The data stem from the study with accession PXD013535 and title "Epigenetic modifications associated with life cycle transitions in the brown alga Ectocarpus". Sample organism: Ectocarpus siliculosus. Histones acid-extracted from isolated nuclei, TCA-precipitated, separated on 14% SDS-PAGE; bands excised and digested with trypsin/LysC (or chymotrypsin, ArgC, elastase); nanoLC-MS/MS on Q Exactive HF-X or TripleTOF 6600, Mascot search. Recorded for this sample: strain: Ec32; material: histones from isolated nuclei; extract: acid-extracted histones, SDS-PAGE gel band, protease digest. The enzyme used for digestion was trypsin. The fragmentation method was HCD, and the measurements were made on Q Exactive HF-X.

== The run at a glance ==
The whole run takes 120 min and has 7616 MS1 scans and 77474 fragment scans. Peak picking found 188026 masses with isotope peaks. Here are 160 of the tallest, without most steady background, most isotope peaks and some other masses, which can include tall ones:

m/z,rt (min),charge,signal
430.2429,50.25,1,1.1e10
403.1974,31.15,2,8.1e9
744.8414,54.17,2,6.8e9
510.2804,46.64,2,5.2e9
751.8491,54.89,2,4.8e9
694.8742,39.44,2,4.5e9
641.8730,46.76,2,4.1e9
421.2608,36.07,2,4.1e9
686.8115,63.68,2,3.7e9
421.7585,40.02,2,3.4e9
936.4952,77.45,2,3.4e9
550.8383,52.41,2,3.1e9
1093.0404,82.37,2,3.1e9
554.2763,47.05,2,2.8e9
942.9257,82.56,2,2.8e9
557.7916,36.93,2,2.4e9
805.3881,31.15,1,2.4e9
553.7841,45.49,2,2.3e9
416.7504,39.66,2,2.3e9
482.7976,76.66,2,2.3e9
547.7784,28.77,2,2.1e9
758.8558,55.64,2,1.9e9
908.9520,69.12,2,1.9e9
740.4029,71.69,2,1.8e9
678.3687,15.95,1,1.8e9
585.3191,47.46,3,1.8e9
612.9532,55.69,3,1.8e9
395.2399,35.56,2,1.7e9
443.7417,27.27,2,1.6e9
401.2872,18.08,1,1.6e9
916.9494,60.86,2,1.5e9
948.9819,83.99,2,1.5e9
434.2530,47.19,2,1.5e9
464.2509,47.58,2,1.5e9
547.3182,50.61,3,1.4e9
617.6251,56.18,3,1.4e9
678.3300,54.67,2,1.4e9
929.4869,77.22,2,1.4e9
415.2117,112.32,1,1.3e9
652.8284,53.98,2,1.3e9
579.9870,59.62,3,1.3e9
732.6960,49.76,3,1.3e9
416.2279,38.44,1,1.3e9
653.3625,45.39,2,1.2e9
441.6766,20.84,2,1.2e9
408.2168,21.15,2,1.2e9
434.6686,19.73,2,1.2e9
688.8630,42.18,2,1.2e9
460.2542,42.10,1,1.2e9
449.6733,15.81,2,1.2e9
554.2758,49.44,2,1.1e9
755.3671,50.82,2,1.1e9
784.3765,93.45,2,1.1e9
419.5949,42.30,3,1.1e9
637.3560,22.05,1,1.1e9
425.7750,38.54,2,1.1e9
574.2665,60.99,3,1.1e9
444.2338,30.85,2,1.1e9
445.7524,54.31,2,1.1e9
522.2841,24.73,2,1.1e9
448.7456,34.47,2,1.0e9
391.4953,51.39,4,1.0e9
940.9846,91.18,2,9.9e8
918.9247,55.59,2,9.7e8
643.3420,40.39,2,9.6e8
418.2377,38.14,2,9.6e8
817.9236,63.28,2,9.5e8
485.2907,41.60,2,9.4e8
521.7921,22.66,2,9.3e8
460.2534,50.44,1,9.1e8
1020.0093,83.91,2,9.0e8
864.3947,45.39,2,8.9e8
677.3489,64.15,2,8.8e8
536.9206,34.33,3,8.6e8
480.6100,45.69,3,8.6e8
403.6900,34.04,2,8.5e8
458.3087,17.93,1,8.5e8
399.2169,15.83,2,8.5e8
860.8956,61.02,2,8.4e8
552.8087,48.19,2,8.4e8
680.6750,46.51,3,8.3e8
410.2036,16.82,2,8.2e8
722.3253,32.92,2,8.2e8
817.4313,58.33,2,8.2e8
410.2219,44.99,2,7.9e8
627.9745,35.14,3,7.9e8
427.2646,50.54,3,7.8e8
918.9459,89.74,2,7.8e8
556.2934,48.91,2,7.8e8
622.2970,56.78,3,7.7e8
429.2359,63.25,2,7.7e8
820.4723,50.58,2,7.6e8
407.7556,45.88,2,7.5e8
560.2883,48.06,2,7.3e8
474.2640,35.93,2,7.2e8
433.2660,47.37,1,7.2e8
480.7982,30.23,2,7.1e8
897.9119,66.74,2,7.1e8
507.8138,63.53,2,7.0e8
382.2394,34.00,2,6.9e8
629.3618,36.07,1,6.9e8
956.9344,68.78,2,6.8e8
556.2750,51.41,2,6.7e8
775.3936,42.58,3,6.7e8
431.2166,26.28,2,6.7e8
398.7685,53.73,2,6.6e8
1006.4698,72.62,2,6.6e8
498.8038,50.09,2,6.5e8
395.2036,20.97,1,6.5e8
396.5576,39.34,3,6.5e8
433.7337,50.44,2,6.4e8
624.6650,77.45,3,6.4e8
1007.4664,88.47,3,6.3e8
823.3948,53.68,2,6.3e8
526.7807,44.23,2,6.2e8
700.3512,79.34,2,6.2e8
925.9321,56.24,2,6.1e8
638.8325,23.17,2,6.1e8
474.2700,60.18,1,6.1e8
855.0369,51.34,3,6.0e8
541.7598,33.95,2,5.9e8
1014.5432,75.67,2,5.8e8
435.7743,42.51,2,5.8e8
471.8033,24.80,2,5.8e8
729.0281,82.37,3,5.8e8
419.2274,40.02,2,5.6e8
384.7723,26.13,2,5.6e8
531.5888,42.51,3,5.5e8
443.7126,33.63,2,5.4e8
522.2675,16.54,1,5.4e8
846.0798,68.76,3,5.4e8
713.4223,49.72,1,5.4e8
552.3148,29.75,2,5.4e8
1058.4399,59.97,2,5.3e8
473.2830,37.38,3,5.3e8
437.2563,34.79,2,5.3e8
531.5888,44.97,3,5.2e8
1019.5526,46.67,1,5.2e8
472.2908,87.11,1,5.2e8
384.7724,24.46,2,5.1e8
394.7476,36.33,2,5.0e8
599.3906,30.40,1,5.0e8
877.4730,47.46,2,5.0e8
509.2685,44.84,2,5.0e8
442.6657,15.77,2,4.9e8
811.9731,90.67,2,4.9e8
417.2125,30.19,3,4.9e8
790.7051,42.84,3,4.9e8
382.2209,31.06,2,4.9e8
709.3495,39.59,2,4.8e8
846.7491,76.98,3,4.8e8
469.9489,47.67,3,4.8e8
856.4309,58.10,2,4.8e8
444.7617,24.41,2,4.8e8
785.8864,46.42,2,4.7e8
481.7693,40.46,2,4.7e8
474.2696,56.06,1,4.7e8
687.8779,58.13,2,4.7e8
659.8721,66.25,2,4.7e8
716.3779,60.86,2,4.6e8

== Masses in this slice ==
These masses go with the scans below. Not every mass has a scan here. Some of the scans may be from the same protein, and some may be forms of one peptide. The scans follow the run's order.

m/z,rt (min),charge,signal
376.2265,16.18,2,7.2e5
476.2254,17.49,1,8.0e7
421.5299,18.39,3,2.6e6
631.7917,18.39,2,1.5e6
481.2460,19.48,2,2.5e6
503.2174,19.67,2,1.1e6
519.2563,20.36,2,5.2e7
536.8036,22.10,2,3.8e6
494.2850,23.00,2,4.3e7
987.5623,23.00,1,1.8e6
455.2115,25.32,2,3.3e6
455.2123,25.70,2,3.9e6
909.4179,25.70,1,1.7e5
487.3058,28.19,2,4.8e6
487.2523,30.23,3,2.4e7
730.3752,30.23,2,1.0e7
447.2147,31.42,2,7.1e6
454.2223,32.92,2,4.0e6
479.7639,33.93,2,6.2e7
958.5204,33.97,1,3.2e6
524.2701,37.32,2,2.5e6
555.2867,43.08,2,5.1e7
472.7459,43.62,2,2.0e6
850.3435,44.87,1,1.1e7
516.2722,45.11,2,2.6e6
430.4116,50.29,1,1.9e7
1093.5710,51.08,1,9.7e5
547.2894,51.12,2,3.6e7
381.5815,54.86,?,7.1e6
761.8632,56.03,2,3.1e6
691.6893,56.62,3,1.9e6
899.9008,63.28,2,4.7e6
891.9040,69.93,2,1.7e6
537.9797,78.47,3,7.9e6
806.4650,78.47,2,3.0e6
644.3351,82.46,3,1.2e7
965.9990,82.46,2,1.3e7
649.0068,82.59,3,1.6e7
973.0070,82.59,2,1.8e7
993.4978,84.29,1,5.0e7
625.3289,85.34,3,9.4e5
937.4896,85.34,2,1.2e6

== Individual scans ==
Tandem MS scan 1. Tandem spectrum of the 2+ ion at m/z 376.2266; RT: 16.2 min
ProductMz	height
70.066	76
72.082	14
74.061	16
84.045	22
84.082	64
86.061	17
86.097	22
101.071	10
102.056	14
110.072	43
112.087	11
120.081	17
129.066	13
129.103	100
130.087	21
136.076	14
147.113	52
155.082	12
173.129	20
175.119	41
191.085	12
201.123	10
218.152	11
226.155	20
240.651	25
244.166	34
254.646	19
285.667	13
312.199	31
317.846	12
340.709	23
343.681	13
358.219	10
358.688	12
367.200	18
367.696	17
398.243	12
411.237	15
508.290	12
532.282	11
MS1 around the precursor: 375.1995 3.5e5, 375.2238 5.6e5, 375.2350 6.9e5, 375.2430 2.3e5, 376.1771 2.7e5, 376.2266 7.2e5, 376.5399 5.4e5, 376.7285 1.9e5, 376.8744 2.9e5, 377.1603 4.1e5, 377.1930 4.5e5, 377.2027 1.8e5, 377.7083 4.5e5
Ion assignments:
70.066,P immonium
84.082,K-NH3 immonium
101.071,a2+
129.066,b2+
129.103,y1-H2O+
130.087,y1-NH3+
147.113,y1+
226.155,y2-H2O+
244.166,y2+
254.646,b6++
312.199,y6++
340.709,y7++
398.243,y4+
411.237,b5+
508.290,b6+
Peptide matches: {"AGPKGPPK": "85%"}

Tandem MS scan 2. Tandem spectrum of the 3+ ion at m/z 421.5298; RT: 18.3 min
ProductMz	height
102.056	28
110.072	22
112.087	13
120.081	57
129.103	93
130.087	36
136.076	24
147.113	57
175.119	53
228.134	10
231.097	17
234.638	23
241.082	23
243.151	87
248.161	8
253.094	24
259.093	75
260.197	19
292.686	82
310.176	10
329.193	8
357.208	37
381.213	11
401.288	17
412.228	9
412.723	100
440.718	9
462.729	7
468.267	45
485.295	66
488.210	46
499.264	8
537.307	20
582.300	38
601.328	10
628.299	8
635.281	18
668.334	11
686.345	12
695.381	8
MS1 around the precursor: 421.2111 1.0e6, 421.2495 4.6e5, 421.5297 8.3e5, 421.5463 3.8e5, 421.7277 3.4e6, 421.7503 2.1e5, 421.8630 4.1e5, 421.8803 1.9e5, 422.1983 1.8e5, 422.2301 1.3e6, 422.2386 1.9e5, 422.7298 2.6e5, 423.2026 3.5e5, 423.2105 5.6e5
Ion assignments:
102.056,E immonium
110.072,H immonium
112.087,R-NH3 immonium
120.081,F immonium
129.103,y1-H2O+
130.087,y1-NH3+
147.113,y1+
248.161,y2+
488.210,b4+
499.264,y4+
635.281,b5+
Peptide matches: {"TRDDFENHTK": "99%"}

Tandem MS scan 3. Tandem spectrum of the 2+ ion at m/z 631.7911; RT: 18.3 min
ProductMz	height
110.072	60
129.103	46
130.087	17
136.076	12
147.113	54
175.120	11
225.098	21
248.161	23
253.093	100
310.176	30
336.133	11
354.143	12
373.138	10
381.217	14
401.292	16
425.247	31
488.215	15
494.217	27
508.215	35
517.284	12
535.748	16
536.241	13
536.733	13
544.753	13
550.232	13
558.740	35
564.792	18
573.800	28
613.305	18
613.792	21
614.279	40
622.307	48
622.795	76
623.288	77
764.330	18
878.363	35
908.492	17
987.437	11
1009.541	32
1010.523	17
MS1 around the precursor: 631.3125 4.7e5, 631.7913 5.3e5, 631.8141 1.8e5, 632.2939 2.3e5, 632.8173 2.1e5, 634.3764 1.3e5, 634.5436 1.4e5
The same neutral mass as scan 2, in a different charge state and at about the same time. Recurring here: scan 2's b4+, y1+ and y2+.
Ion assignments:
110.072,H immonium
129.103,y1-H2O+
130.087,y1-NH3+
147.113,y1+
248.161,y2+
488.215,b4+
494.217,y8-H2O++
508.215,b8++
550.232,b9-NH3++
558.740,b9++
622.795,precursor-H2O++
764.330,b6+
878.363,b7+
Peptide matches: {"TRDDFENHTK": "99%"}

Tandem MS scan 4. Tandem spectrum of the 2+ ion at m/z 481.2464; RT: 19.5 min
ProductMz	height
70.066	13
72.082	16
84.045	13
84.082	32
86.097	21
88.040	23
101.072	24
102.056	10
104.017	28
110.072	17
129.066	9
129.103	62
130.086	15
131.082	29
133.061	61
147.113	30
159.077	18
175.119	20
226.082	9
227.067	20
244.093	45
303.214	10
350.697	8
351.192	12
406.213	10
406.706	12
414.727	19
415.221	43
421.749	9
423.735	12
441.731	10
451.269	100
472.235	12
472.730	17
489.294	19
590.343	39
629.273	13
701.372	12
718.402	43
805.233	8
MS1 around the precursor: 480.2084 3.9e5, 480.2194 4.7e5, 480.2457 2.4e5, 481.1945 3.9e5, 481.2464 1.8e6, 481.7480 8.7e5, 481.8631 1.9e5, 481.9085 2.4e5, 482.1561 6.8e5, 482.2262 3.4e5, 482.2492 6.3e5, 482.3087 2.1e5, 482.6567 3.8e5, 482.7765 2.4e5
Ion assignments:
84.045,Q-NH3 immonium
84.082,K-NH3 immonium
88.040,a1+
101.072,Q immonium
129.103,y1-H2O+
130.086,y1-NH3+
147.113,y1+
226.082,b2-H2O+
227.067,b2-NH3+
244.093,b2+
303.214,y2+
350.697,y5-H2O++
351.192,y5-NH3++
414.727,y6-H2O++
415.221,y6-NH3++
423.735,y6++
472.730,precursor-NH3++
489.294,y3+
590.343,y4+
701.372,y5-NH3+
718.402,y5+
Peptide matches: {"DQQTWRK": "99%"}

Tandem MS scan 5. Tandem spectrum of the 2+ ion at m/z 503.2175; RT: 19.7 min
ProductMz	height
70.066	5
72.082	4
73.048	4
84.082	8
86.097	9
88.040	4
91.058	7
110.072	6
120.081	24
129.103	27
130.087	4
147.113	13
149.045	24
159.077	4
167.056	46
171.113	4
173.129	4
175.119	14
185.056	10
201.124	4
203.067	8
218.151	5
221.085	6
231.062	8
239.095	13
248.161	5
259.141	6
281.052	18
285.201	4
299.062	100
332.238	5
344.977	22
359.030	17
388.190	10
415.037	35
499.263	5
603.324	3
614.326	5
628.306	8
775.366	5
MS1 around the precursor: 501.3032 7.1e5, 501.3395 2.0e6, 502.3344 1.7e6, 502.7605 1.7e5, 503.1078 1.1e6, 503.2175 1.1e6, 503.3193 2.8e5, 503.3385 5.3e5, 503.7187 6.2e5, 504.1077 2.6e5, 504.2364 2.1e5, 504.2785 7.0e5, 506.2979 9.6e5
Compared with scan 2, this peptide measures about 257.15 Da lighter. The peaks in common include that scan's y1+, y2+ and y4+. Shifted by that mass: that scan's b4+ to 231.062 (b2+ here).
Ion assignments:
84.082,K-NH3 immonium
88.040,a1+
110.072,H immonium
120.081,F immonium
129.103,y1-H2O+
130.087,y1-NH3+
147.113,y1+
203.067,a2+
231.062,b2+
248.161,y2+
388.190,y6++
499.263,y4+
628.306,y5+
Peptide matches: {"DDFENHTK": "99%"}

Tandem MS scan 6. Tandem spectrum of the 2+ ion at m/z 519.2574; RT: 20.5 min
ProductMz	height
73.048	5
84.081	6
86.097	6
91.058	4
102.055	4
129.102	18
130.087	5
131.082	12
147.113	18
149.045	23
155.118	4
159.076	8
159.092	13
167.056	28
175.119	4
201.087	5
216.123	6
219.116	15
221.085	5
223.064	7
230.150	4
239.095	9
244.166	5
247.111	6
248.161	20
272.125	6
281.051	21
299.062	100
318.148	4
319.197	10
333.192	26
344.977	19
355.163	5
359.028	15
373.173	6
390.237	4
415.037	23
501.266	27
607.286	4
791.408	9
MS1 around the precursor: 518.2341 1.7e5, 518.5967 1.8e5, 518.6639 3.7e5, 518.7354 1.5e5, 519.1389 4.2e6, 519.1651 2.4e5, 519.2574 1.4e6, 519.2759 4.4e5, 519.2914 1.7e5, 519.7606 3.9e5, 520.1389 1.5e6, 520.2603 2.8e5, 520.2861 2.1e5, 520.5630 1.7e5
Ion assignments:
84.081,K-NH3 immonium
86.097,L/I immonium
129.102,y1-H2O+
130.087,y1-NH3+
147.113,y1+
219.116,a2+
247.111,b2+
318.148,b3+
607.286,y5+
791.408,y7+
Peptide matches: {"M(ox)VAIDGC(cam)KK": "50%"}

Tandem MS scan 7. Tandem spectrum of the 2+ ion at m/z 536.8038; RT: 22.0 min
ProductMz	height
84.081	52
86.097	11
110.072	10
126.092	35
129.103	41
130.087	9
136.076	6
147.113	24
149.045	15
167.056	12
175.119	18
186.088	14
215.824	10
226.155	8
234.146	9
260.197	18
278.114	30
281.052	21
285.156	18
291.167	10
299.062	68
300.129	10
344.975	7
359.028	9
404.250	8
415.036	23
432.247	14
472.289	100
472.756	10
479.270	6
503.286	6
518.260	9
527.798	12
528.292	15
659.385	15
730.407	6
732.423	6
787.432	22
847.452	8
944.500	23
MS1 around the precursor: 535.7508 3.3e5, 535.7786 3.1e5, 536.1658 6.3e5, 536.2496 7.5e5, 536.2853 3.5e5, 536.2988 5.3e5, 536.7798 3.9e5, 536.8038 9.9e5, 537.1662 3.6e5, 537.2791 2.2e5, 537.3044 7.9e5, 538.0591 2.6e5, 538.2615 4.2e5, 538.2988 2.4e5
Ion assignments:
84.081,K-NH3 immonium
86.097,L/I immonium
129.103,y1-H2O+
130.087,y1-NH3+
147.113,y1+
226.155,b2+
234.146,y2+
291.167,y3+
404.250,y4+
472.756,y9++
527.798,precursor-H2O++
528.292,precursor-NH3++
732.423,y7+
847.452,y8+
944.500,y9+
Peptide matches: {"KPDQTVLGSK": "99%"}

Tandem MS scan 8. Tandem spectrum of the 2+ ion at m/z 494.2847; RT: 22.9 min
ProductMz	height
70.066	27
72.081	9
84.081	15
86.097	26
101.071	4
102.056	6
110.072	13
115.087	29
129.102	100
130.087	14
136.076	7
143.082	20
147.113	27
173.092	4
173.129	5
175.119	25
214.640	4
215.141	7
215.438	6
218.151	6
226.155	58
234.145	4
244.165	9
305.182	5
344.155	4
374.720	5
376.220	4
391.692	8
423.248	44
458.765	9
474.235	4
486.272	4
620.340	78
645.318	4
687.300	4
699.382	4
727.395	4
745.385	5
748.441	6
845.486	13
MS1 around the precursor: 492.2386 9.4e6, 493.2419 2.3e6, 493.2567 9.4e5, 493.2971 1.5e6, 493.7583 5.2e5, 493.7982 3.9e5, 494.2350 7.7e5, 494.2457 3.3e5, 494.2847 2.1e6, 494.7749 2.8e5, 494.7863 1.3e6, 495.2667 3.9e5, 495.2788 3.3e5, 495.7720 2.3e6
Ion assignments:
70.066,P immonium
84.081,K-NH3 immonium
115.087,a2+
129.102,y1-H2O+
130.087,y1-NH3+
143.082,b2+
147.113,y1+
218.151,y2+
226.155,int(PK)
305.182,y3+
374.720,y7++
376.220,y4+
423.248,y8++
458.765,y9++
474.235,int(PFASA)
620.340,y6+
748.441,y7+
845.486,y8+
Peptide matches: {"AAPKPFASAK": "99%"}

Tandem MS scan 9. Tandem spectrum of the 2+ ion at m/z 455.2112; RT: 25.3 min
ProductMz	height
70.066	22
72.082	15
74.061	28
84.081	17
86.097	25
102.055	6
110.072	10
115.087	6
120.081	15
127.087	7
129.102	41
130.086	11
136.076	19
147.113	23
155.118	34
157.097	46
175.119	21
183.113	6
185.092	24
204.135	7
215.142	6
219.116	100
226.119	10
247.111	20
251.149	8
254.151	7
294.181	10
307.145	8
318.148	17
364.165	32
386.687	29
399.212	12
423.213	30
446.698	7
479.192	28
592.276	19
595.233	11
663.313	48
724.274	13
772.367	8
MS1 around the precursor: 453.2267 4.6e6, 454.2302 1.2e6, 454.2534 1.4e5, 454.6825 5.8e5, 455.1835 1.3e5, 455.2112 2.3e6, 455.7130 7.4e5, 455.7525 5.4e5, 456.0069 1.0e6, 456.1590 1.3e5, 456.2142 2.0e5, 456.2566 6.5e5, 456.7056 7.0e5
Ion assignments:
72.082,V immonium
84.081,K-NH3 immonium
86.097,L/I immonium
129.102,y1-H2O+
130.086,y1-NH3+
147.113,y1+
183.113,b2-CH4SO+
219.116,a2+
247.111,b2+
254.151,b3-CH4SO+
307.145,y2+
318.148,b3+
364.165,y3+
423.213,precursor-CH4SO++
446.698,precursor-NH3++
479.192,y4+
592.276,y5+
663.313,y6+
Peptide matches: {"M(ox)VAIDGC(cam)K": "99%"}

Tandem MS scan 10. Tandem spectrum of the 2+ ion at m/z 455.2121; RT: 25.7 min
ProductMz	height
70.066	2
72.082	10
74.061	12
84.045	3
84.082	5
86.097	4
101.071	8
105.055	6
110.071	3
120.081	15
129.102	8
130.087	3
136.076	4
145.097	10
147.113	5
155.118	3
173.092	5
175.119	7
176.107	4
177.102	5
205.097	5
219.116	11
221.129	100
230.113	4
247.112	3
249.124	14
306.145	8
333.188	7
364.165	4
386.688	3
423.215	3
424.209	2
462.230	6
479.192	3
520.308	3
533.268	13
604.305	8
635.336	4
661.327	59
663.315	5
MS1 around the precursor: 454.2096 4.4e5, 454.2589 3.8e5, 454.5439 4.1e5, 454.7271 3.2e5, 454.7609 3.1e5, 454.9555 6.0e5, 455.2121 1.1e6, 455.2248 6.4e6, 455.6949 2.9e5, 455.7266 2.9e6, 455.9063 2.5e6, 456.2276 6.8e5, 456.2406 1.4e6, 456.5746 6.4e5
The same precursor as scan 9 and at about the same time. Shared peaks include that scan's b2+, y1+, y3+, y4+ and y6+.
Ion assignments:
72.082,V immonium
84.082,K-NH3 immonium
86.097,L/I immonium
129.102,y1-H2O+
130.087,y1-NH3+
147.113,y1+
219.116,a2+
247.112,b2+
364.165,y3+
423.215,precursor-CH4SO++
479.192,y4+
663.315,y6+
Peptide matches: {"M(ox)VAIDGC(cam)K": "90%"}
Probable co-eluting peptide: TFGAAEASR/2 at m/z 455.22, with y1+ 175.119, b2+ 249.124, b3+ 306.145, y3+ 333.188, y4+ 462.230, y5+ 533.268, y6+ 604.305, y7+ 661.327

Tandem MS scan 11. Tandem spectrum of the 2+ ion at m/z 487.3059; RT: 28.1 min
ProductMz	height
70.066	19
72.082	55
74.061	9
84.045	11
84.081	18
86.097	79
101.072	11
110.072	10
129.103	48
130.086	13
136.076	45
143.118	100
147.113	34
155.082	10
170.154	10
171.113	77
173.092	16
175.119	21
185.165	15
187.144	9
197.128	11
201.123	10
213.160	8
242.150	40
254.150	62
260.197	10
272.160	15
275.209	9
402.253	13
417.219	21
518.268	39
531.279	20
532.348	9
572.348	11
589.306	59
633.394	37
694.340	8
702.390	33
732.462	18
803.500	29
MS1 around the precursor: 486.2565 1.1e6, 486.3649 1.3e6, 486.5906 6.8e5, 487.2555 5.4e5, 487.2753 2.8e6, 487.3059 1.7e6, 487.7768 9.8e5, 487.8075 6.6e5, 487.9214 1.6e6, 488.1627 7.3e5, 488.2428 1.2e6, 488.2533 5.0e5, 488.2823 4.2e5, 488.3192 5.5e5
Ion assignments:
72.082,V immonium
74.061,T immonium
84.081,K-NH3 immonium
86.097,L/I immonium
129.103,y1-H2O+
130.086,y1-NH3+
143.118,a2+
147.113,y1+
171.113,b2+
201.123,int(VT)
242.150,b3+
275.209,y2+
402.253,y8++
532.348,y5+
633.394,y6+
732.462,y7+
803.500,y8+
Peptide matches: {"GLAVTSGLKK": "99%"}
Probable co-eluting peptide: ATVLATGGAGR/2 at m/z 487.28, with b2+ 173.092, y1+ 175.119, b3+ 272.160, y5+ 417.219, y6+ 518.268, y7+ 589.306, y8+ 702.390

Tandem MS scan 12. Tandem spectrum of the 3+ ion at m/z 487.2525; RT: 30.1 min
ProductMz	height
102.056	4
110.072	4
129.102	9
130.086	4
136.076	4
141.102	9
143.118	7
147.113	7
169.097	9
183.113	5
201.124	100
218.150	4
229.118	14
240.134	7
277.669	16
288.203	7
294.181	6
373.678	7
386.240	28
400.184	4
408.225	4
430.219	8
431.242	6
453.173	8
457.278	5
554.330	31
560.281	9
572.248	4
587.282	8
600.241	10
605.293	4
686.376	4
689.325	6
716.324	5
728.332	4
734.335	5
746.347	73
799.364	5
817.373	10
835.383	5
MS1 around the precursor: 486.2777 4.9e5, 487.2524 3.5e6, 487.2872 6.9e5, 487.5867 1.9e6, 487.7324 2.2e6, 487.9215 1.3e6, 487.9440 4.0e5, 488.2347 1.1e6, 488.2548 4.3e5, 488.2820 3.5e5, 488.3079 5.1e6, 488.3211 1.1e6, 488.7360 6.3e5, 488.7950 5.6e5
Ion assignments:
102.056,a1+
129.102,y1-H2O+
130.086,y1-NH3+
141.102,int(AP-CO)
147.113,y1+
169.097,int(AP)
201.124,y2-NH3+
218.150,y2+
240.134,int(APA)
277.669,y6++
386.240,y4+
408.225,int(PAPAA)
457.278,y5+
554.330,y6+
587.282,b5-H2O+
605.293,b5+
716.324,b6-H2O+
734.335,b6+
817.373,b7-H2O+
835.383,b7+
Peptide matches: {"EFK(me)ADETAPAPAAK": "40%", "EFKAD(me)ETAPAPAAK": "30%", "E(me)FKADETAPAPAAK": "20%"}
Positional isomers that this scan does not fully resolve.

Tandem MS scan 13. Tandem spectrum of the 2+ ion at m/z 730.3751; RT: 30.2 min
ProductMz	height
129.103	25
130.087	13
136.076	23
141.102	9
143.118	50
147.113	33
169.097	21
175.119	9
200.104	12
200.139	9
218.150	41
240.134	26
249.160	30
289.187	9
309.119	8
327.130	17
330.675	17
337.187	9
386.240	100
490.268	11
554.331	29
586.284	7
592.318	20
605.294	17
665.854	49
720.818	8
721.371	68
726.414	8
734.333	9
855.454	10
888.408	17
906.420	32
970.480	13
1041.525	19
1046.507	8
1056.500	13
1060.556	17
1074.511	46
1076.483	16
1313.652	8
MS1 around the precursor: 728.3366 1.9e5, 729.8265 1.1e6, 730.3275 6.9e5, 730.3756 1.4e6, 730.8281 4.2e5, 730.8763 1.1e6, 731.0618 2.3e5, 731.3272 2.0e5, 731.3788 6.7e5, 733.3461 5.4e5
Ion assignments:
129.103,y1-H2O+
130.087,y1-NH3+
141.102,int(AP-CO)
147.113,y1+
169.097,int(AP)
200.139,y2-H2O+
218.150,y2+
240.134,int(APA)
289.187,y3+
337.187,int(APAP)
386.240,y4+
490.268,b4+
554.331,y6+
586.284,b11++
592.318,y12++
605.294,b5+
665.854,y13++
721.371,precursor-H2O++
726.414,y8+
734.333,b6+
855.454,y9+
888.408,b8-H2O+
906.420,b8+
970.480,y10+
1041.525,y11+
1056.500,b10-H2O+
1074.511,b10+
1313.652,b13+
Peptide matches: {"EFK(me)ADETAPAPAAK": "90%"}

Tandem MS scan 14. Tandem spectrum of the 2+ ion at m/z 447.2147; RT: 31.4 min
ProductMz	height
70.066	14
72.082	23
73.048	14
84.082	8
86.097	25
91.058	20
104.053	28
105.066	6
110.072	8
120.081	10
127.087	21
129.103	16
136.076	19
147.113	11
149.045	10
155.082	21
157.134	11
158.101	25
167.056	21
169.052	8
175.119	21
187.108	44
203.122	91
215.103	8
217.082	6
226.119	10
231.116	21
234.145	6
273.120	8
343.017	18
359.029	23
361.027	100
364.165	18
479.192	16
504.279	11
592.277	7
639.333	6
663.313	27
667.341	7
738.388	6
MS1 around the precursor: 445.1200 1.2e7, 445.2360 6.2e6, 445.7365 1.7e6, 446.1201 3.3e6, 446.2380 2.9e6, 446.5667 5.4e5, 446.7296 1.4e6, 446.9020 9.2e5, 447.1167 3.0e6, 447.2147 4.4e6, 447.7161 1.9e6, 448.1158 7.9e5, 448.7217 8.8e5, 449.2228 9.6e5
Compared with scan 9, this peptide measures about 15.99 Da lighter. Recurring here: that scan's y1+, y3+, y4+, y5+ and y6+. Moved by the same mass: that scan's b2+ to 231.116.
Ion assignments:
72.082,V immonium
84.082,K-NH3 immonium
86.097,L/I immonium
104.053,M immonium
129.103,y1-H2O+
147.113,y1+
203.122,a2+
231.116,b2+
364.165,y3+
479.192,y4+
592.277,y5+
663.313,y6+
Peptide matches: {"MVAIDGC(cam)K": "99%"}

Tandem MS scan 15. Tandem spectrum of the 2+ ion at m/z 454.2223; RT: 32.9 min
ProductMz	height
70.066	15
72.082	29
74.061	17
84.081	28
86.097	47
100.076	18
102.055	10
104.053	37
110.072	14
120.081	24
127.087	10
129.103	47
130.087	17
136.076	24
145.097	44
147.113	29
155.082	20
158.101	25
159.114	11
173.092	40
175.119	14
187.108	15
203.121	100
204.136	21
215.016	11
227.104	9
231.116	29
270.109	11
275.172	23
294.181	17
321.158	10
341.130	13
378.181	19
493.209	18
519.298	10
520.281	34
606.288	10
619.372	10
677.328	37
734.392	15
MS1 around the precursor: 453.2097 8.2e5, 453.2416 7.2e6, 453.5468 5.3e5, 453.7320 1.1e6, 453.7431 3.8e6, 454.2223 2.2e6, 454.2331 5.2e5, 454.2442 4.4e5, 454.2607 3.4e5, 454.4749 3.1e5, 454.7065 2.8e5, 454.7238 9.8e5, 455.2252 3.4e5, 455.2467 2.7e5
Relative to scan 14, this peptide measures about 14.02 Da heavier. The peaks in common include that scan's b2+ and y1+. Moved by the same mass: scan 14's y3+ to 378.181, y4+ to 493.209, y5+ to 606.288, y6+ to 677.328.
Ion assignments:
72.082,V immonium
84.081,K-NH3 immonium
86.097,L/I immonium
104.053,M immonium
129.103,y1-H2O+
130.087,y1-NH3+
147.113,y1+
203.121,a2+
231.116,b2+
321.158,y2+
378.181,y3+
493.209,y4+
606.288,y5+
677.328,y6+
Peptide matches: {"MVAIDGC(pam)K": "90%"}

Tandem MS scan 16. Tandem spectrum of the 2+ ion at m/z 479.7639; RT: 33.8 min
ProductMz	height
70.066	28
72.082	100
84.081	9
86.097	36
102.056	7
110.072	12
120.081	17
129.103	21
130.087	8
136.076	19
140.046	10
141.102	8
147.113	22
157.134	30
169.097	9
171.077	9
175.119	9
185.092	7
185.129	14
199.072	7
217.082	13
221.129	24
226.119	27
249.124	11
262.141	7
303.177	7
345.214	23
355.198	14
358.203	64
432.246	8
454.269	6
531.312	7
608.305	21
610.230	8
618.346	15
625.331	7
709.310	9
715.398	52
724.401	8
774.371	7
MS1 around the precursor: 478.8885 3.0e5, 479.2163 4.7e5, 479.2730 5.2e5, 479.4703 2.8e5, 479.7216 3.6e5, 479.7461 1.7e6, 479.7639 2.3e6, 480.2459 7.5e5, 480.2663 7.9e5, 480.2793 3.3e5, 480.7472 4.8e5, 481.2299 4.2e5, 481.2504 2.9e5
Ion assignments:
70.066,P immonium
72.082,V immonium
84.081,K-NH3 immonium
129.103,y1-H2O+
130.087,y1-NH3+
147.113,y1+
185.092,int(PS)
226.119,b3-H2O+
262.141,y2+
355.198,int(PSVA)
358.203,y7++
432.246,y4+
454.269,int(PSVAV)
531.312,y5+
618.346,y6+
715.398,y7+
Peptide matches: {"GSVPSVAVDK": "99%"}

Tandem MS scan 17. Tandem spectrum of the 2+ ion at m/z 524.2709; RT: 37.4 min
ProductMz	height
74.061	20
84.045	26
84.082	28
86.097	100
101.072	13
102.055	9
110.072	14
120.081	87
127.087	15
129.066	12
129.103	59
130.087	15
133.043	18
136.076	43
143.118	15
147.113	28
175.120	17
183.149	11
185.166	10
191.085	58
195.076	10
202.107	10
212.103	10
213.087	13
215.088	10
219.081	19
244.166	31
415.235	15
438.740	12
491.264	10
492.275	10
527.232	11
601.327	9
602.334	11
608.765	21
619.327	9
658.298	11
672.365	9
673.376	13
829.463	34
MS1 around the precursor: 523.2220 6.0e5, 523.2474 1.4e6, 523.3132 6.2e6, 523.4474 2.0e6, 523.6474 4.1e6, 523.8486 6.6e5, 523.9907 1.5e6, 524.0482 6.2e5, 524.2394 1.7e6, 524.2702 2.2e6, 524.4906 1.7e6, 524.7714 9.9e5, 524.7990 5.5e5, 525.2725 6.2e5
Ion assignments:
84.045,Q-NH3 immonium
84.082,K-NH3 immonium
86.097,L/I immonium
101.072,Q immonium
129.103,y1-H2O+
130.087,y1-NH3+
133.043,C(cam) immonium
147.113,y1+
191.085,a2+
219.081,b2+
415.235,y7++
491.264,y4+
492.275,precursor-CH4SO++
619.327,y5+
829.463,y7+
Peptide matches: {"M(ox)APLQAC(cam)LK": "99%"}

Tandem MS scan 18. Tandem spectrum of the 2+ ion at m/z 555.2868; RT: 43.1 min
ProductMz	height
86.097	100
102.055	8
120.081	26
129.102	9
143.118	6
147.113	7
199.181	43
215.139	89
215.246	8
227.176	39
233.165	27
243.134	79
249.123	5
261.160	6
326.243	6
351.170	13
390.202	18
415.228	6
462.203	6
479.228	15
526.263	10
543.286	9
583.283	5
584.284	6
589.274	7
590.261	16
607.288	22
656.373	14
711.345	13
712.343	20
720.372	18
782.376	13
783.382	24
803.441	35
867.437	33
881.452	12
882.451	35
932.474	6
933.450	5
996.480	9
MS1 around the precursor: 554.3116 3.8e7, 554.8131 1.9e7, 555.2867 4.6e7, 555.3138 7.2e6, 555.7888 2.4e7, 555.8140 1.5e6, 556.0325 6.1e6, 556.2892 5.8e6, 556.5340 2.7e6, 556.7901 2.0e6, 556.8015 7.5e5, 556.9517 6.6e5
Ion assignments:
86.097,L/I immonium
102.055,E immonium
120.081,F immonium
129.102,y1-H2O+
147.113,y1+
215.139,a2+
233.165,int(FI-CO)
243.134,b2+
261.160,int(FI)
351.170,y3+
390.202,b3+
415.228,y4-CH4SO+
462.203,y4-NH3+
479.228,y4+
543.286,y5-CH4SO+
590.261,y5-NH3+
607.288,y5+
656.373,y6-CH4SO+
720.372,y6+
803.441,y7-CH4SO+
867.437,y7+
996.480,y8+
Peptide matches: {"LEFIQQGM(ox)K": "99%"}
Probable co-eluting peptide: LIVAGASAYSR/2 at m/z 554.31, with b2+ 227.176, b3+ 326.243, y5+ 583.283, y7+ 711.345, y8+ 782.376, y9+ 881.452

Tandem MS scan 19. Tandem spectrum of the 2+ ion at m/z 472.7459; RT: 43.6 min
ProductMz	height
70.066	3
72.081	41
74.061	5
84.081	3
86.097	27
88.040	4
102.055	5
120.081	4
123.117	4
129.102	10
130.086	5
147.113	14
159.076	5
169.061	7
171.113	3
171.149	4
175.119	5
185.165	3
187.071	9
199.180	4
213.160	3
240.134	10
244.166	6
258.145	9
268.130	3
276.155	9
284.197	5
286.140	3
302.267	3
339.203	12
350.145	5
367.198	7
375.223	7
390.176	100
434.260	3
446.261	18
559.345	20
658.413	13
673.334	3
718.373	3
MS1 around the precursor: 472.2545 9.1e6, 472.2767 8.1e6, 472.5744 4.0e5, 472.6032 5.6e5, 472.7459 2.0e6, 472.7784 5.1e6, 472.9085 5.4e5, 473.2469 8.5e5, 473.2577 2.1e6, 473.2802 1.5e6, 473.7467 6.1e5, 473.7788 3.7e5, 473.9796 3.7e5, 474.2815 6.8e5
Ion assignments:
70.066,P immonium
74.061,a1+
84.081,K-NH3 immonium
86.097,L/I immonium
102.055,E immonium
129.102,y1-H2O+
130.086,y1-NH3+
147.113,y1+
159.076,b2+
244.166,y2+
673.334,y5+
Peptide matches: {"TGLEWNPK": "99%"}
Probable co-eluting peptide: EGVVLAVEK/2 at m/z 472.28, with b2+ 187.071, y2+ 276.155, b3+ 286.140, y3+ 375.223, y4+ 446.261, y5+ 559.345, y6+ 658.413

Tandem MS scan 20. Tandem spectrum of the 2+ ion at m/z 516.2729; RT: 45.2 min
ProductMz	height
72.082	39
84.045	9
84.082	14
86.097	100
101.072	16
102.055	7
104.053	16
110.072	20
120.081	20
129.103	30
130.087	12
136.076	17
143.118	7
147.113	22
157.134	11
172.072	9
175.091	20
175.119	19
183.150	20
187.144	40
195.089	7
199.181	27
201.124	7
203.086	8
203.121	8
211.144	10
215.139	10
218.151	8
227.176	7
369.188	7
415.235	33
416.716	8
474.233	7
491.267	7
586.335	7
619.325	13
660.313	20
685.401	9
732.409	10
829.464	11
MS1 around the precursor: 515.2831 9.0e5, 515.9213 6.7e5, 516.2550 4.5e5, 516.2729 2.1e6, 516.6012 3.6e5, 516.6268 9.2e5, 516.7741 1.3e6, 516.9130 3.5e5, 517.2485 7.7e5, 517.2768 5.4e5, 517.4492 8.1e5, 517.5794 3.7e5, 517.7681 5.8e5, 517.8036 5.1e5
Against scan 17, the neutral mass is about 16.00 Da lighter. Recurring here: scan 17's y1+, y4+, y5+, y7+ and y7++. Shifted by that mass: that scan's b2+ to 203.086.
Ion assignments:
84.045,Q-NH3 immonium
84.082,K-NH3 immonium
86.097,L/I immonium
101.072,Q immonium
104.053,M immonium
129.103,y1-H2O+
130.087,y1-NH3+
147.113,y1+
175.091,a2+
203.086,b2+
415.235,y7++
491.267,y4+
619.325,y5+
732.409,y6+
829.464,y7+
Peptide matches: {"MAPLQAC(cam)LK": "99%"}

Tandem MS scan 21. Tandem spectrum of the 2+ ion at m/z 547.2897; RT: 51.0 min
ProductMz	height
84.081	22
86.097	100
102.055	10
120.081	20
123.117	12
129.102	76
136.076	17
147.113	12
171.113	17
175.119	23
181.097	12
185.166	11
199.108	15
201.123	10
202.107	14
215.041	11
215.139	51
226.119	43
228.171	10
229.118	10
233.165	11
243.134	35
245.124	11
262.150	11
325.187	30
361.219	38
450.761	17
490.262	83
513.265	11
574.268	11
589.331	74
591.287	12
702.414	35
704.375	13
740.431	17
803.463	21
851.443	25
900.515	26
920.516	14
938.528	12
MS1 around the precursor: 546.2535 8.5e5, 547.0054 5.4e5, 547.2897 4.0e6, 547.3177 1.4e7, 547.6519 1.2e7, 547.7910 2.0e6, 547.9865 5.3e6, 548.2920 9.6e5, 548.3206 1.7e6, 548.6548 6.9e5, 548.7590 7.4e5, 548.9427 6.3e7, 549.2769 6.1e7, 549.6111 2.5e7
Relative to scan 18, the neutral mass is about 15.99 Da lighter. Shared peaks include that scan's b2+ and y1+. Moved by the same mass: that scan's y5+ to 591.287, y6+ to 704.375, y7+ to 851.443.
Ion assignments:
84.081,K-NH3 immonium
86.097,L/I immonium
102.055,E immonium
120.081,F immonium
129.102,y1-H2O+
147.113,y1+
215.139,a2+
243.134,b2+
574.268,y5-NH3+
591.287,y5+
704.375,y6+
851.443,y7+
Peptide matches: {"LEFIQQGMK": "99%"}
Probable co-eluting peptide: KVPQVSTPTLVEVSR/3 at m/z 547.32, with y1+ 175.119, b2+ 228.171, y2+ 262.150, y3+ 361.219, y4+ 490.262, y5+ 589.331, y6+ 702.414, b7+ 740.431, y7+ 803.463, y8+ 900.515, b9+ 938.528

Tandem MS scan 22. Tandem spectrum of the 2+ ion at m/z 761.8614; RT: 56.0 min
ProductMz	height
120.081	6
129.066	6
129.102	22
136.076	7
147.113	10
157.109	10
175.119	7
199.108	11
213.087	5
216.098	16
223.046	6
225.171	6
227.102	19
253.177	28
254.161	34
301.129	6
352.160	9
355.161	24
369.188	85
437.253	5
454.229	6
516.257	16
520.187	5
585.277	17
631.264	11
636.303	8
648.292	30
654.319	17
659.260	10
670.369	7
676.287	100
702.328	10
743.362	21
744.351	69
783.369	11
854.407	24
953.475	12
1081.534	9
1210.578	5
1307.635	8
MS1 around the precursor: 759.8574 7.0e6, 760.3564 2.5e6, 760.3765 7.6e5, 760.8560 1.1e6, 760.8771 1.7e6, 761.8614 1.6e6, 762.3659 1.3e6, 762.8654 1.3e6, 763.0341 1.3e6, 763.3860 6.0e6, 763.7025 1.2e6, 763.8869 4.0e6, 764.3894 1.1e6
Ion assignments:
120.081,F immonium
129.102,y1-H2O+
147.113,y1+
216.098,b2+
636.303,y5+
654.319,y11++
702.328,y12-H2O++
783.369,y6+
854.407,y7+
953.475,y8+
1081.534,y9+
1210.578,y10+
1307.635,y11+
Peptide matches: {"TNPEQVAFC(cam)DTLK": "99%"}

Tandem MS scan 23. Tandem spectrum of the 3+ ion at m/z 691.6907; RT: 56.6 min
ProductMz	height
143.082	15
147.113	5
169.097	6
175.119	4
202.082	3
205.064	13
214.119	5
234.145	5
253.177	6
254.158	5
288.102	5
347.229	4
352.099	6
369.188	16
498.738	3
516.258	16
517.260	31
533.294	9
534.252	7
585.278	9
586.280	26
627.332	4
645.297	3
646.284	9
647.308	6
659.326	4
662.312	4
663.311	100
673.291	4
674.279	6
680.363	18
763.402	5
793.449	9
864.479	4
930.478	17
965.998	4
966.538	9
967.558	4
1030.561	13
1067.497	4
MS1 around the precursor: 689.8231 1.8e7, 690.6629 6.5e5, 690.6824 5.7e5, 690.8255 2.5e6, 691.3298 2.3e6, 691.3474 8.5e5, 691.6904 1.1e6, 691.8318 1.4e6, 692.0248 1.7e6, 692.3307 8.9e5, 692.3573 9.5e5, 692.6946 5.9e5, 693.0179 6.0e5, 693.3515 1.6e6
Ion assignments:
143.082,b2+
147.113,y1+
202.082,int(GGS)
214.119,b3+
234.145,y2+
347.229,y3+
533.294,y5+
680.363,y6+
793.449,y7+
864.479,y8+
930.478,y19++
965.998,y20++
Peptide matches: {"AAAPARPAMGGGSNALFGELSK": "90%"}

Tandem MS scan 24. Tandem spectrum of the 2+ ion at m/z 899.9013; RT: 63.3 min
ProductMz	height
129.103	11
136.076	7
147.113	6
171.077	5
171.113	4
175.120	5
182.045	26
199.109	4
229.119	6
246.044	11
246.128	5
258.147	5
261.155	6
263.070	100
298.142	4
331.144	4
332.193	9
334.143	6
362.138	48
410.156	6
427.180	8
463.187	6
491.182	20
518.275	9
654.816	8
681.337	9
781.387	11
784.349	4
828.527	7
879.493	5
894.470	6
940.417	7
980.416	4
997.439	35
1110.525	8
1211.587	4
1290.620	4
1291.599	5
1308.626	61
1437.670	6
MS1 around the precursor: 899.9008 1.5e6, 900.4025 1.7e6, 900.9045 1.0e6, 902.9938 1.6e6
Ion assignments:
129.103,y1-H2O+
136.076,Y immonium
147.113,y1+
171.113,int(IG)
199.109,int(PT)
229.119,int(VE)
261.155,y2+
263.070,b2+
298.142,b3-CH4SO+
332.193,y3+
334.143,a3+
362.138,b3+
427.180,b4-CH4SO+
463.187,a4+
491.182,b4+
518.275,y4+
654.816,y12++
681.337,y5+
784.349,b7-H2O+
940.417,y8+
980.416,y9-NH3+
997.439,y9+
1110.525,y10+
1290.620,y12-H2O+
1291.599,y12-NH3+
1308.626,y12+
1437.670,y13+
Peptide matches: {"DM(ox)VEPTIGGSDYWANK": "99%"}

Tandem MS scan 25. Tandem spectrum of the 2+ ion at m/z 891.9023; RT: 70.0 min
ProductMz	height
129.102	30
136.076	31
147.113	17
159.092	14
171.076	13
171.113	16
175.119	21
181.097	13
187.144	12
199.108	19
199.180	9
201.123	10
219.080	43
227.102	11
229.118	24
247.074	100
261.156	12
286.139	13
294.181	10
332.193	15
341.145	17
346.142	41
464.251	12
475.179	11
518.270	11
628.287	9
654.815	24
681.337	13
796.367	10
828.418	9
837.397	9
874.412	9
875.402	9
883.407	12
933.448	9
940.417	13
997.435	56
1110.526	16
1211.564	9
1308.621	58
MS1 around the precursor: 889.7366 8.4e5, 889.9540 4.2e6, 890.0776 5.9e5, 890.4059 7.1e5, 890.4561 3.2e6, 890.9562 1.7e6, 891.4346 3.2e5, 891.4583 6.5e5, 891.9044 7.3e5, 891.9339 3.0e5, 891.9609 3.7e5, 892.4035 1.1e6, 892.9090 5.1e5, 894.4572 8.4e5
Against scan 24, the neutral mass is about 16.00 Da lighter. The peaks in common include that scan's y3+, y4+, y5+, y8+, y9+, y10+, y12+ and y12++. Moved by the same mass: that scan's b2+ to 247.074, b3+ to 346.142, b4+ to 475.179.
Ion assignments:
129.102,y1-H2O+
136.076,Y immonium
147.113,y1+
159.092,W immonium
171.113,int(IG)
181.097,int(PT-H2O)
199.108,int(PT)
201.123,int(VE-CO)
219.080,a2+
227.102,int(EP)
229.118,int(VE)
247.074,b2+
261.156,y2+
332.193,y3+
346.142,b3+
475.179,b4+
518.270,y4+
654.815,y12++
681.337,y5+
796.367,y6+
883.407,y7+
940.417,y8+
997.435,y9+
1110.526,y10+
1211.564,y11+
1308.621,y12+
Peptide matches: {"DMVEPTIGGSDYWANK": "99%"}

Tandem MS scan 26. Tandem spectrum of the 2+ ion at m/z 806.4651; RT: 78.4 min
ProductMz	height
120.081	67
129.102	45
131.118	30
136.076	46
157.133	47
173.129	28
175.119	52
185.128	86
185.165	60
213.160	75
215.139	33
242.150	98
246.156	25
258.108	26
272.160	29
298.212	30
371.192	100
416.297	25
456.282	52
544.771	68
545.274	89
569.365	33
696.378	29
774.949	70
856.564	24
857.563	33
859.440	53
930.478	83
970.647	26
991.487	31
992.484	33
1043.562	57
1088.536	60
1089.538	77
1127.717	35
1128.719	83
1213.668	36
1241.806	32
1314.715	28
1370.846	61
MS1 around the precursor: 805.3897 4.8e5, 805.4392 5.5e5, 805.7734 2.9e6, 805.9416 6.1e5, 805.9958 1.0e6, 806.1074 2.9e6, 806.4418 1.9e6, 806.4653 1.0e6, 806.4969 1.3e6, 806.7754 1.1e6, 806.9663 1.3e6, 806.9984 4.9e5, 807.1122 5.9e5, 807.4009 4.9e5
Ion assignments:
129.102,y1-H2O+
136.076,Y immonium
157.133,a2+
185.128,b2+
272.160,int(LTG)
298.212,b3+
456.282,b5+
569.365,b6+
696.378,y6+
859.440,y7+
930.478,y8+
1043.562,y9+
1213.668,y11+
1314.715,y12+
Peptide matches: {"ALLTGLLAYVQANHK": "99%"}
Probable co-eluting peptide: IQEISALLVIDKLR/2 at m/z 806.00, with y1+ 175.119, b2+ 242.150, b3+ 371.192, y3+ 416.297, y7+ 856.564, y10+ 1127.717

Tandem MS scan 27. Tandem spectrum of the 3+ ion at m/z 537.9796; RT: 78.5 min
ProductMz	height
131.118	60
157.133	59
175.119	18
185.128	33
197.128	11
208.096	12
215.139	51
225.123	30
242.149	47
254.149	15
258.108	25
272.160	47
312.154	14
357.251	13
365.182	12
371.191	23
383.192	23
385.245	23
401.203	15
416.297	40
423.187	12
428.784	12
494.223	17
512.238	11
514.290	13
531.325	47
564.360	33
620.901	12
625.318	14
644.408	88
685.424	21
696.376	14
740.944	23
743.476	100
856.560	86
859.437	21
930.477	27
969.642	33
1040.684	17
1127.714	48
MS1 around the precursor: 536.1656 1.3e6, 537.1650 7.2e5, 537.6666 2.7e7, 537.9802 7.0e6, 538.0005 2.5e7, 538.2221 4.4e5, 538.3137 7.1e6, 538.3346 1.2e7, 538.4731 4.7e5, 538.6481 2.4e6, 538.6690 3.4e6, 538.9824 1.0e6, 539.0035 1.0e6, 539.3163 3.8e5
Same neutral mass as scan 26, at another charge and at about the same time. Recurring here: scan 26's b2+, y6+, y7+ and y8+.
Ion assignments:
157.133,a2+
185.128,b2+
696.376,y6+
859.437,y7+
930.477,y8+
Peptide matches: {"ALLTGLLAYVQANHK": "90%"}
Probable co-eluting peptide: IQEISALLVIDKLR/3 at m/z 537.67, with y1+ 175.119, b2+ 242.149, b3+ 371.191, y3+ 416.297, y4+ 531.325, y5+ 644.408, y6+ 743.476, y7+ 856.560, y8+ 969.642, y9+ 1040.684, y10+ 1127.714

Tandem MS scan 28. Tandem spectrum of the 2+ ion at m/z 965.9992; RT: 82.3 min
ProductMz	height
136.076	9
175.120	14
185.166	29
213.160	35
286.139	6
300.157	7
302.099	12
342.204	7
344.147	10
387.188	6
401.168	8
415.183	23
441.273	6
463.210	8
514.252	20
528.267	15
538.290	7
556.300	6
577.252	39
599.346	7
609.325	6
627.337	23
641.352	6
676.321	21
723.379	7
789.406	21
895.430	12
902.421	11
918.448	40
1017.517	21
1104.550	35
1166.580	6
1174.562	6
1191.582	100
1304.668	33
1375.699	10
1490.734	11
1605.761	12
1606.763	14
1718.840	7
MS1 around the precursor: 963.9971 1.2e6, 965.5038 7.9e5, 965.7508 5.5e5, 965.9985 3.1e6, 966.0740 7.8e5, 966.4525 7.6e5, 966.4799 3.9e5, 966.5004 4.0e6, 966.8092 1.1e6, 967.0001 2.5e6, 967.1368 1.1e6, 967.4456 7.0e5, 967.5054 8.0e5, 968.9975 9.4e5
Ion assignments:
175.120,y1+
185.166,a2+
213.160,b2+
300.157,int(DAI)
302.099,int(DDA)
342.204,int(LLD)
344.147,int(LDD)
387.188,int(DAIS)
415.183,int(LDDA)
441.273,b4+
463.210,y3+
538.290,b5-H2O+
556.300,b5+
577.252,y4+
609.325,b6-H2O+
627.337,b6+
676.321,y5+
789.406,y6+
918.448,y7+
1017.517,y8+
1104.550,y9+
1174.562,y10-NH3+
1191.582,y10+
1304.668,y11+
1375.699,y12+
1490.734,y13+
1605.761,y14+
1606.763,y14+ M+1
1718.840,y15+
Peptide matches: {"VLLDDAISSVELVNC(cam)QR": "99%"}

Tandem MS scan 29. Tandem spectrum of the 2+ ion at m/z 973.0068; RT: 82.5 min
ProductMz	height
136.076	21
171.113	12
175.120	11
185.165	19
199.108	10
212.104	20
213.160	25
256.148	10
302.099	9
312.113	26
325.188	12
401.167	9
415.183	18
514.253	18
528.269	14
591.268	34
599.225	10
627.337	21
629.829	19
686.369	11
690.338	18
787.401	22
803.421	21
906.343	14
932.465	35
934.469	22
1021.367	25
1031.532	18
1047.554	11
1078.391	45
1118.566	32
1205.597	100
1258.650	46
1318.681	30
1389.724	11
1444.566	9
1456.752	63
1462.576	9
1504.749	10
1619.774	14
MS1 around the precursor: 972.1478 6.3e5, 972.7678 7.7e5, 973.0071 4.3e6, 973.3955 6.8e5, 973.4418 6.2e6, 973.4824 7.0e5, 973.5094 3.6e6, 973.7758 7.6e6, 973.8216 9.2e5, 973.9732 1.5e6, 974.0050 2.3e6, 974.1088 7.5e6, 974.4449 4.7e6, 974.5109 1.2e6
Compared with scan 28, the neutral mass is about 14.02 Da heavier. The peaks in common include scan 28's b2+, b6+ and y1+. Moved by the same mass: scan 28's y4+ to 591.268, y5+ to 690.338, y6+ to 803.421, y7+ to 932.465, y8+ to 1031.532.
Ion assignments:
175.120,y1+
185.165,a2+
213.160,b2+
302.099,int(DDA)
415.183,int(LDDA)
591.268,y4+
627.337,b6+
690.338,y5+
803.421,y6+
932.465,y7+
1031.532,y8+
1118.566,y9+
1205.597,y10+
1318.681,y11+
1389.724,y12+
1504.749,y13+
1619.774,y14+
Peptide matches: {"VLLDDAISSVELVNC(pam)QR": "70%"}

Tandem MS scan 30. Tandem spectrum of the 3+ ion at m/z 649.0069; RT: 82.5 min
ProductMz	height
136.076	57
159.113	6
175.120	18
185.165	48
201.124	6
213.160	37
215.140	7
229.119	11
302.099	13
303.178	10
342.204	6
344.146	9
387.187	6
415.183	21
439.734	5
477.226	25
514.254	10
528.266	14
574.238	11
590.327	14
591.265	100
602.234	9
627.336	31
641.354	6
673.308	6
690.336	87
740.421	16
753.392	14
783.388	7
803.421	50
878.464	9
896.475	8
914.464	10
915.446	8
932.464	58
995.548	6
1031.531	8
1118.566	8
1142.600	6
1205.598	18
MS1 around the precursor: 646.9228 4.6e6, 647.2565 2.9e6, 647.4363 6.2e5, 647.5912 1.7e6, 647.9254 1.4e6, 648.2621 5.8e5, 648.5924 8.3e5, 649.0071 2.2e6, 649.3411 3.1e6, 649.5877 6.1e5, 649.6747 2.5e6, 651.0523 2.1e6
Against scan 28, this peptide measures about 14.02 Da heavier. The peaks in common include scan 28's b2+, b6+ and y1+. Shifted by that mass: that scan's y3+ to 477.226, y4+ to 591.265, y5+ to 690.336, y6+ to 803.421, y7+ to 932.464.
Ion assignments:
175.120,y1+
185.165,a2+
201.124,int(IS)
213.160,b2+
229.119,int(LD)
302.099,int(DDA)
303.178,y2+
342.204,int(LLD)
344.146,int(LDD)
387.187,int(DAIS)
415.183,int(LDDA)
477.226,y3+
574.238,y4-NH3+
591.265,y4+
627.336,b6+
673.308,y5-NH3+
690.336,y5+
740.421,b7+
803.421,y6+
896.475,b9-H2O+
915.446,y7-NH3+
932.464,y7+
995.548,b10-H2O+
1031.531,y8+
1118.566,y9+
1142.600,b11+
1205.598,y10+
Peptide matches: {"VLLDDAISSVELVNC(pam)QR": "90%"}

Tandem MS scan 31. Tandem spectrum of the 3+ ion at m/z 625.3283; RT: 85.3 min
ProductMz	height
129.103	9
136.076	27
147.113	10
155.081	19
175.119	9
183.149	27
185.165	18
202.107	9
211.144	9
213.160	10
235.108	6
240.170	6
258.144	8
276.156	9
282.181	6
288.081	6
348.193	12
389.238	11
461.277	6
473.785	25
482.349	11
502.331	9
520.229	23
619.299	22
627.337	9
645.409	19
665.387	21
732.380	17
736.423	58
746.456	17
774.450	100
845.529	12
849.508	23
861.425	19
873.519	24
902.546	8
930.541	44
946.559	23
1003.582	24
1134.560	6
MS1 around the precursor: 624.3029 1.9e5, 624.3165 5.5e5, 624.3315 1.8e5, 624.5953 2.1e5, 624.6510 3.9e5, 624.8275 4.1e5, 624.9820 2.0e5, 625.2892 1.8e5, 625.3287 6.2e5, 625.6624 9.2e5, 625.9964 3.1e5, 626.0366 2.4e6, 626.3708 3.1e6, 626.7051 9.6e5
Against scan 28, the neutral mass is about 57.02 Da lighter. The peaks in common include scan 28's b2+, b6+ and y1+. Moved by the same mass: scan 28's y4+ to 520.229, y5+ to 619.299, y6+ to 732.380, y7+ to 861.425, y10+ to 1134.560.
Ion assignments:
175.119,y1+
185.165,a2+
213.160,b2+
520.229,y4+
619.299,y5+
627.337,b6+
732.380,y6+
861.425,y7+
1134.560,y10+
Peptide matches: {"VLLDDAISSVELVNCQR": "99%"}

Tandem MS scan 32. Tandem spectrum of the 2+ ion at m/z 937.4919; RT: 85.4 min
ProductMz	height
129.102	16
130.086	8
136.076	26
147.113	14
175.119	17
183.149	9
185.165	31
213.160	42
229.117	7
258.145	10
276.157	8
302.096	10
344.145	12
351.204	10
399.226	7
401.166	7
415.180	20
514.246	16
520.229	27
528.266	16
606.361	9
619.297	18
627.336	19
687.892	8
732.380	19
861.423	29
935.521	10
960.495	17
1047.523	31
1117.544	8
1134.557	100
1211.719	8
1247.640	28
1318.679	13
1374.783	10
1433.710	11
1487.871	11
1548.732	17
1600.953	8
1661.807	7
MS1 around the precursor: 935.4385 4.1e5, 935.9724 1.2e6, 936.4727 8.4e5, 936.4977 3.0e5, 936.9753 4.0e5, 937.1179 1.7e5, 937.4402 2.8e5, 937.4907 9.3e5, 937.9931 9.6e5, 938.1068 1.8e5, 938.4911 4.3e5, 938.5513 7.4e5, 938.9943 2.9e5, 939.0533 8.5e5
Same neutral mass as scan 31, at another charge and at about the same time. The peaks in common include that scan's b2+, b6+, y1+, y4+, y5+, y6+, y7+ and y10+.
Ion assignments:
175.119,y1+
185.165,a2+
213.160,b2+
229.117,int(LD)
302.096,int(DDA)
344.145,int(LDD)
415.180,int(LDDA)
520.229,y4+
619.297,y5+
627.336,b6+
732.380,y6+
861.423,y7+
960.495,y8+
1047.523,y9+
1134.557,y10+
1247.640,y11+
1318.679,y12+
1433.710,y13+
1548.732,y14+
1661.807,y15+
Peptide matches: {"VLLDDAISSVELVNCQR": "99%"}

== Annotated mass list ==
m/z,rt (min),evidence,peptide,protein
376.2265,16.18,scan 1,AGPKGPPK,C-CAP/cofactor C-like domain-containing protein (D7FIY2)
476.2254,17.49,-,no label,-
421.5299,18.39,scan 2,TRDDFENHTK,C-CAP/cofactor C-like domain-containing protein (D7FIY2)
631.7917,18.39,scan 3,TRDDFENHTK,C-CAP/cofactor C-like domain-containing protein (D7FIY2)
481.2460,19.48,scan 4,DQQTWRK,C-CAP/cofactor C-like domain-containing protein (D7FIY2)
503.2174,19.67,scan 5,DDFENHTK,C-CAP/cofactor C-like domain-containing protein (D7FIY2)
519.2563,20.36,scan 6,M(ox)VAIDGC(cam)KK (uncertain),"C-CAP/cofactor C-like domain-containing protein (D7FIY2), if the peptide is right"
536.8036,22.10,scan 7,KPDQTVLGSK,C-CAP/cofactor C-like domain-containing protein (D7FIY2)
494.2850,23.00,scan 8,AAPKPFASAK,C-CAP/cofactor C-like domain-containing protein (D7FIY2)
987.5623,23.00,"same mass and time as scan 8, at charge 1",AAPKPFASAK,C-CAP/cofactor C-like domain-containing protein (D7FIY2)
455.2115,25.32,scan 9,M(ox)VAIDGC(cam)K,C-CAP/cofactor C-like domain-containing protein (D7FIY2)
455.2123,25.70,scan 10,M(ox)VAIDGC(cam)K,C-CAP/cofactor C-like domain-containing protein (D7FIY2)
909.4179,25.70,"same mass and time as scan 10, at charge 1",M(ox)VAIDGC(cam)K,C-CAP/cofactor C-like domain-containing protein (D7FIY2)
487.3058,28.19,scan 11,GLAVTSGLKK,C-CAP/cofactor C-like domain-containing protein (D7FIY2)
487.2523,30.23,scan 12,EFK(me)ADETAPAPAAK (site uncertain),C-CAP/cofactor C-like domain-containing protein (D7FIY2)
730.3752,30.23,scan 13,EFK(me)ADETAPAPAAK,C-CAP/cofactor C-like domain-containing protein (D7FIY2)
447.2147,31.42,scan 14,MVAIDGC(cam)K,C-CAP/cofactor C-like domain-containing protein (D7FIY2)
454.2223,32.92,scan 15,MVAIDGC(pam)K,C-CAP/cofactor C-like domain-containing protein (D7FIY2)
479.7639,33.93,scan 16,GSVPSVAVDK,C-CAP/cofactor C-like domain-containing protein (D7FIY2)
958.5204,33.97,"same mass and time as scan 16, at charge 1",GSVPSVAVDK,C-CAP/cofactor C-like domain-containing protein (D7FIY2)
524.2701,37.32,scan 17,M(ox)APLQAC(cam)LK,C-CAP/cofactor C-like domain-containing protein (D7FIY2)
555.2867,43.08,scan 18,LEFIQQGM(ox)K,C-CAP/cofactor C-like domain-containing protein (D7FIY2)
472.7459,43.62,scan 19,TGLEWNPK,C-CAP/cofactor C-like domain-containing protein (D7FIY2)
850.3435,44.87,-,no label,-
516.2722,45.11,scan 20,MAPLQAC(cam)LK,C-CAP/cofactor C-like domain-containing protein (D7FIY2)
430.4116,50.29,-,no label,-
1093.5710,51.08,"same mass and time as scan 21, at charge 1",LEFIQQGMK,C-CAP/cofactor C-like domain-containing protein (D7FIY2)
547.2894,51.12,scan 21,LEFIQQGMK,C-CAP/cofactor C-like domain-containing protein (D7FIY2)
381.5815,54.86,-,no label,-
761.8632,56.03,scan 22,TNPEQVAFC(cam)DTLK,C-CAP/cofactor C-like domain-containing protein (D7FIY2)
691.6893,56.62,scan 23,AAAPARPAMGGGSNALFGELSK,C-CAP/cofactor C-like domain-containing protein (D7FIY2)
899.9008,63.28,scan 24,DM(ox)VEPTIGGSDYWANK,C-CAP/cofactor C-like domain-containing protein (D7FIY2)
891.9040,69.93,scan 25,DMVEPTIGGSDYWANK,C-CAP/cofactor C-like domain-containing protein (D7FIY2)
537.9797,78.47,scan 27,ALLTGLLAYVQANHK,C-CAP/cofactor C-like domain-containing protein (D7FIY2)
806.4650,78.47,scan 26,ALLTGLLAYVQANHK,C-CAP/cofactor C-like domain-containing protein (D7FIY2)
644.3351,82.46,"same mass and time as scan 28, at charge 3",VLLDDAISSVELVNC(cam)QR,C-CAP/cofactor C-like domain-containing protein (D7FIY2)
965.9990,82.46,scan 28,VLLDDAISSVELVNC(cam)QR,C-CAP/cofactor C-like domain-containing protein (D7FIY2)
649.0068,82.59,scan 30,VLLDDAISSVELVNC(pam)QR,C-CAP/cofactor C-like domain-containing protein (D7FIY2)
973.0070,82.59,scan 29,VLLDDAISSVELVNC(pam)QR (uncertain),"C-CAP/cofactor C-like domain-containing protein (D7FIY2), if the peptide is right"
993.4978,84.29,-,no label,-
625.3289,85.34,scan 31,VLLDDAISSVELVNCQR,C-CAP/cofactor C-like domain-containing protein (D7FIY2)
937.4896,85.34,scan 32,VLLDDAISSVELVNCQR,C-CAP/cofactor C-like domain-containing protein (D7FIY2)

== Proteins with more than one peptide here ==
- Scans 1, 2, 3, 4, 5, 7, 8, 9, 10, 11, 12, 13, 14, 15, 16, 17, 18, 19, 20, 21, 22, 23, 24, 25, 26, 27, 28, 30, 31 and 32: 18 peptides of C-CAP/cofactor C-like domain-containing protein (Esi_0124_0040, D7FIY2). These scans cover residues 70-88, 95-104, 127-142, 150-185, 208-239, 243-290, 332-339, 343-359 and 366-375 of its 443 residues. Scans 6 and 29 may belong here too.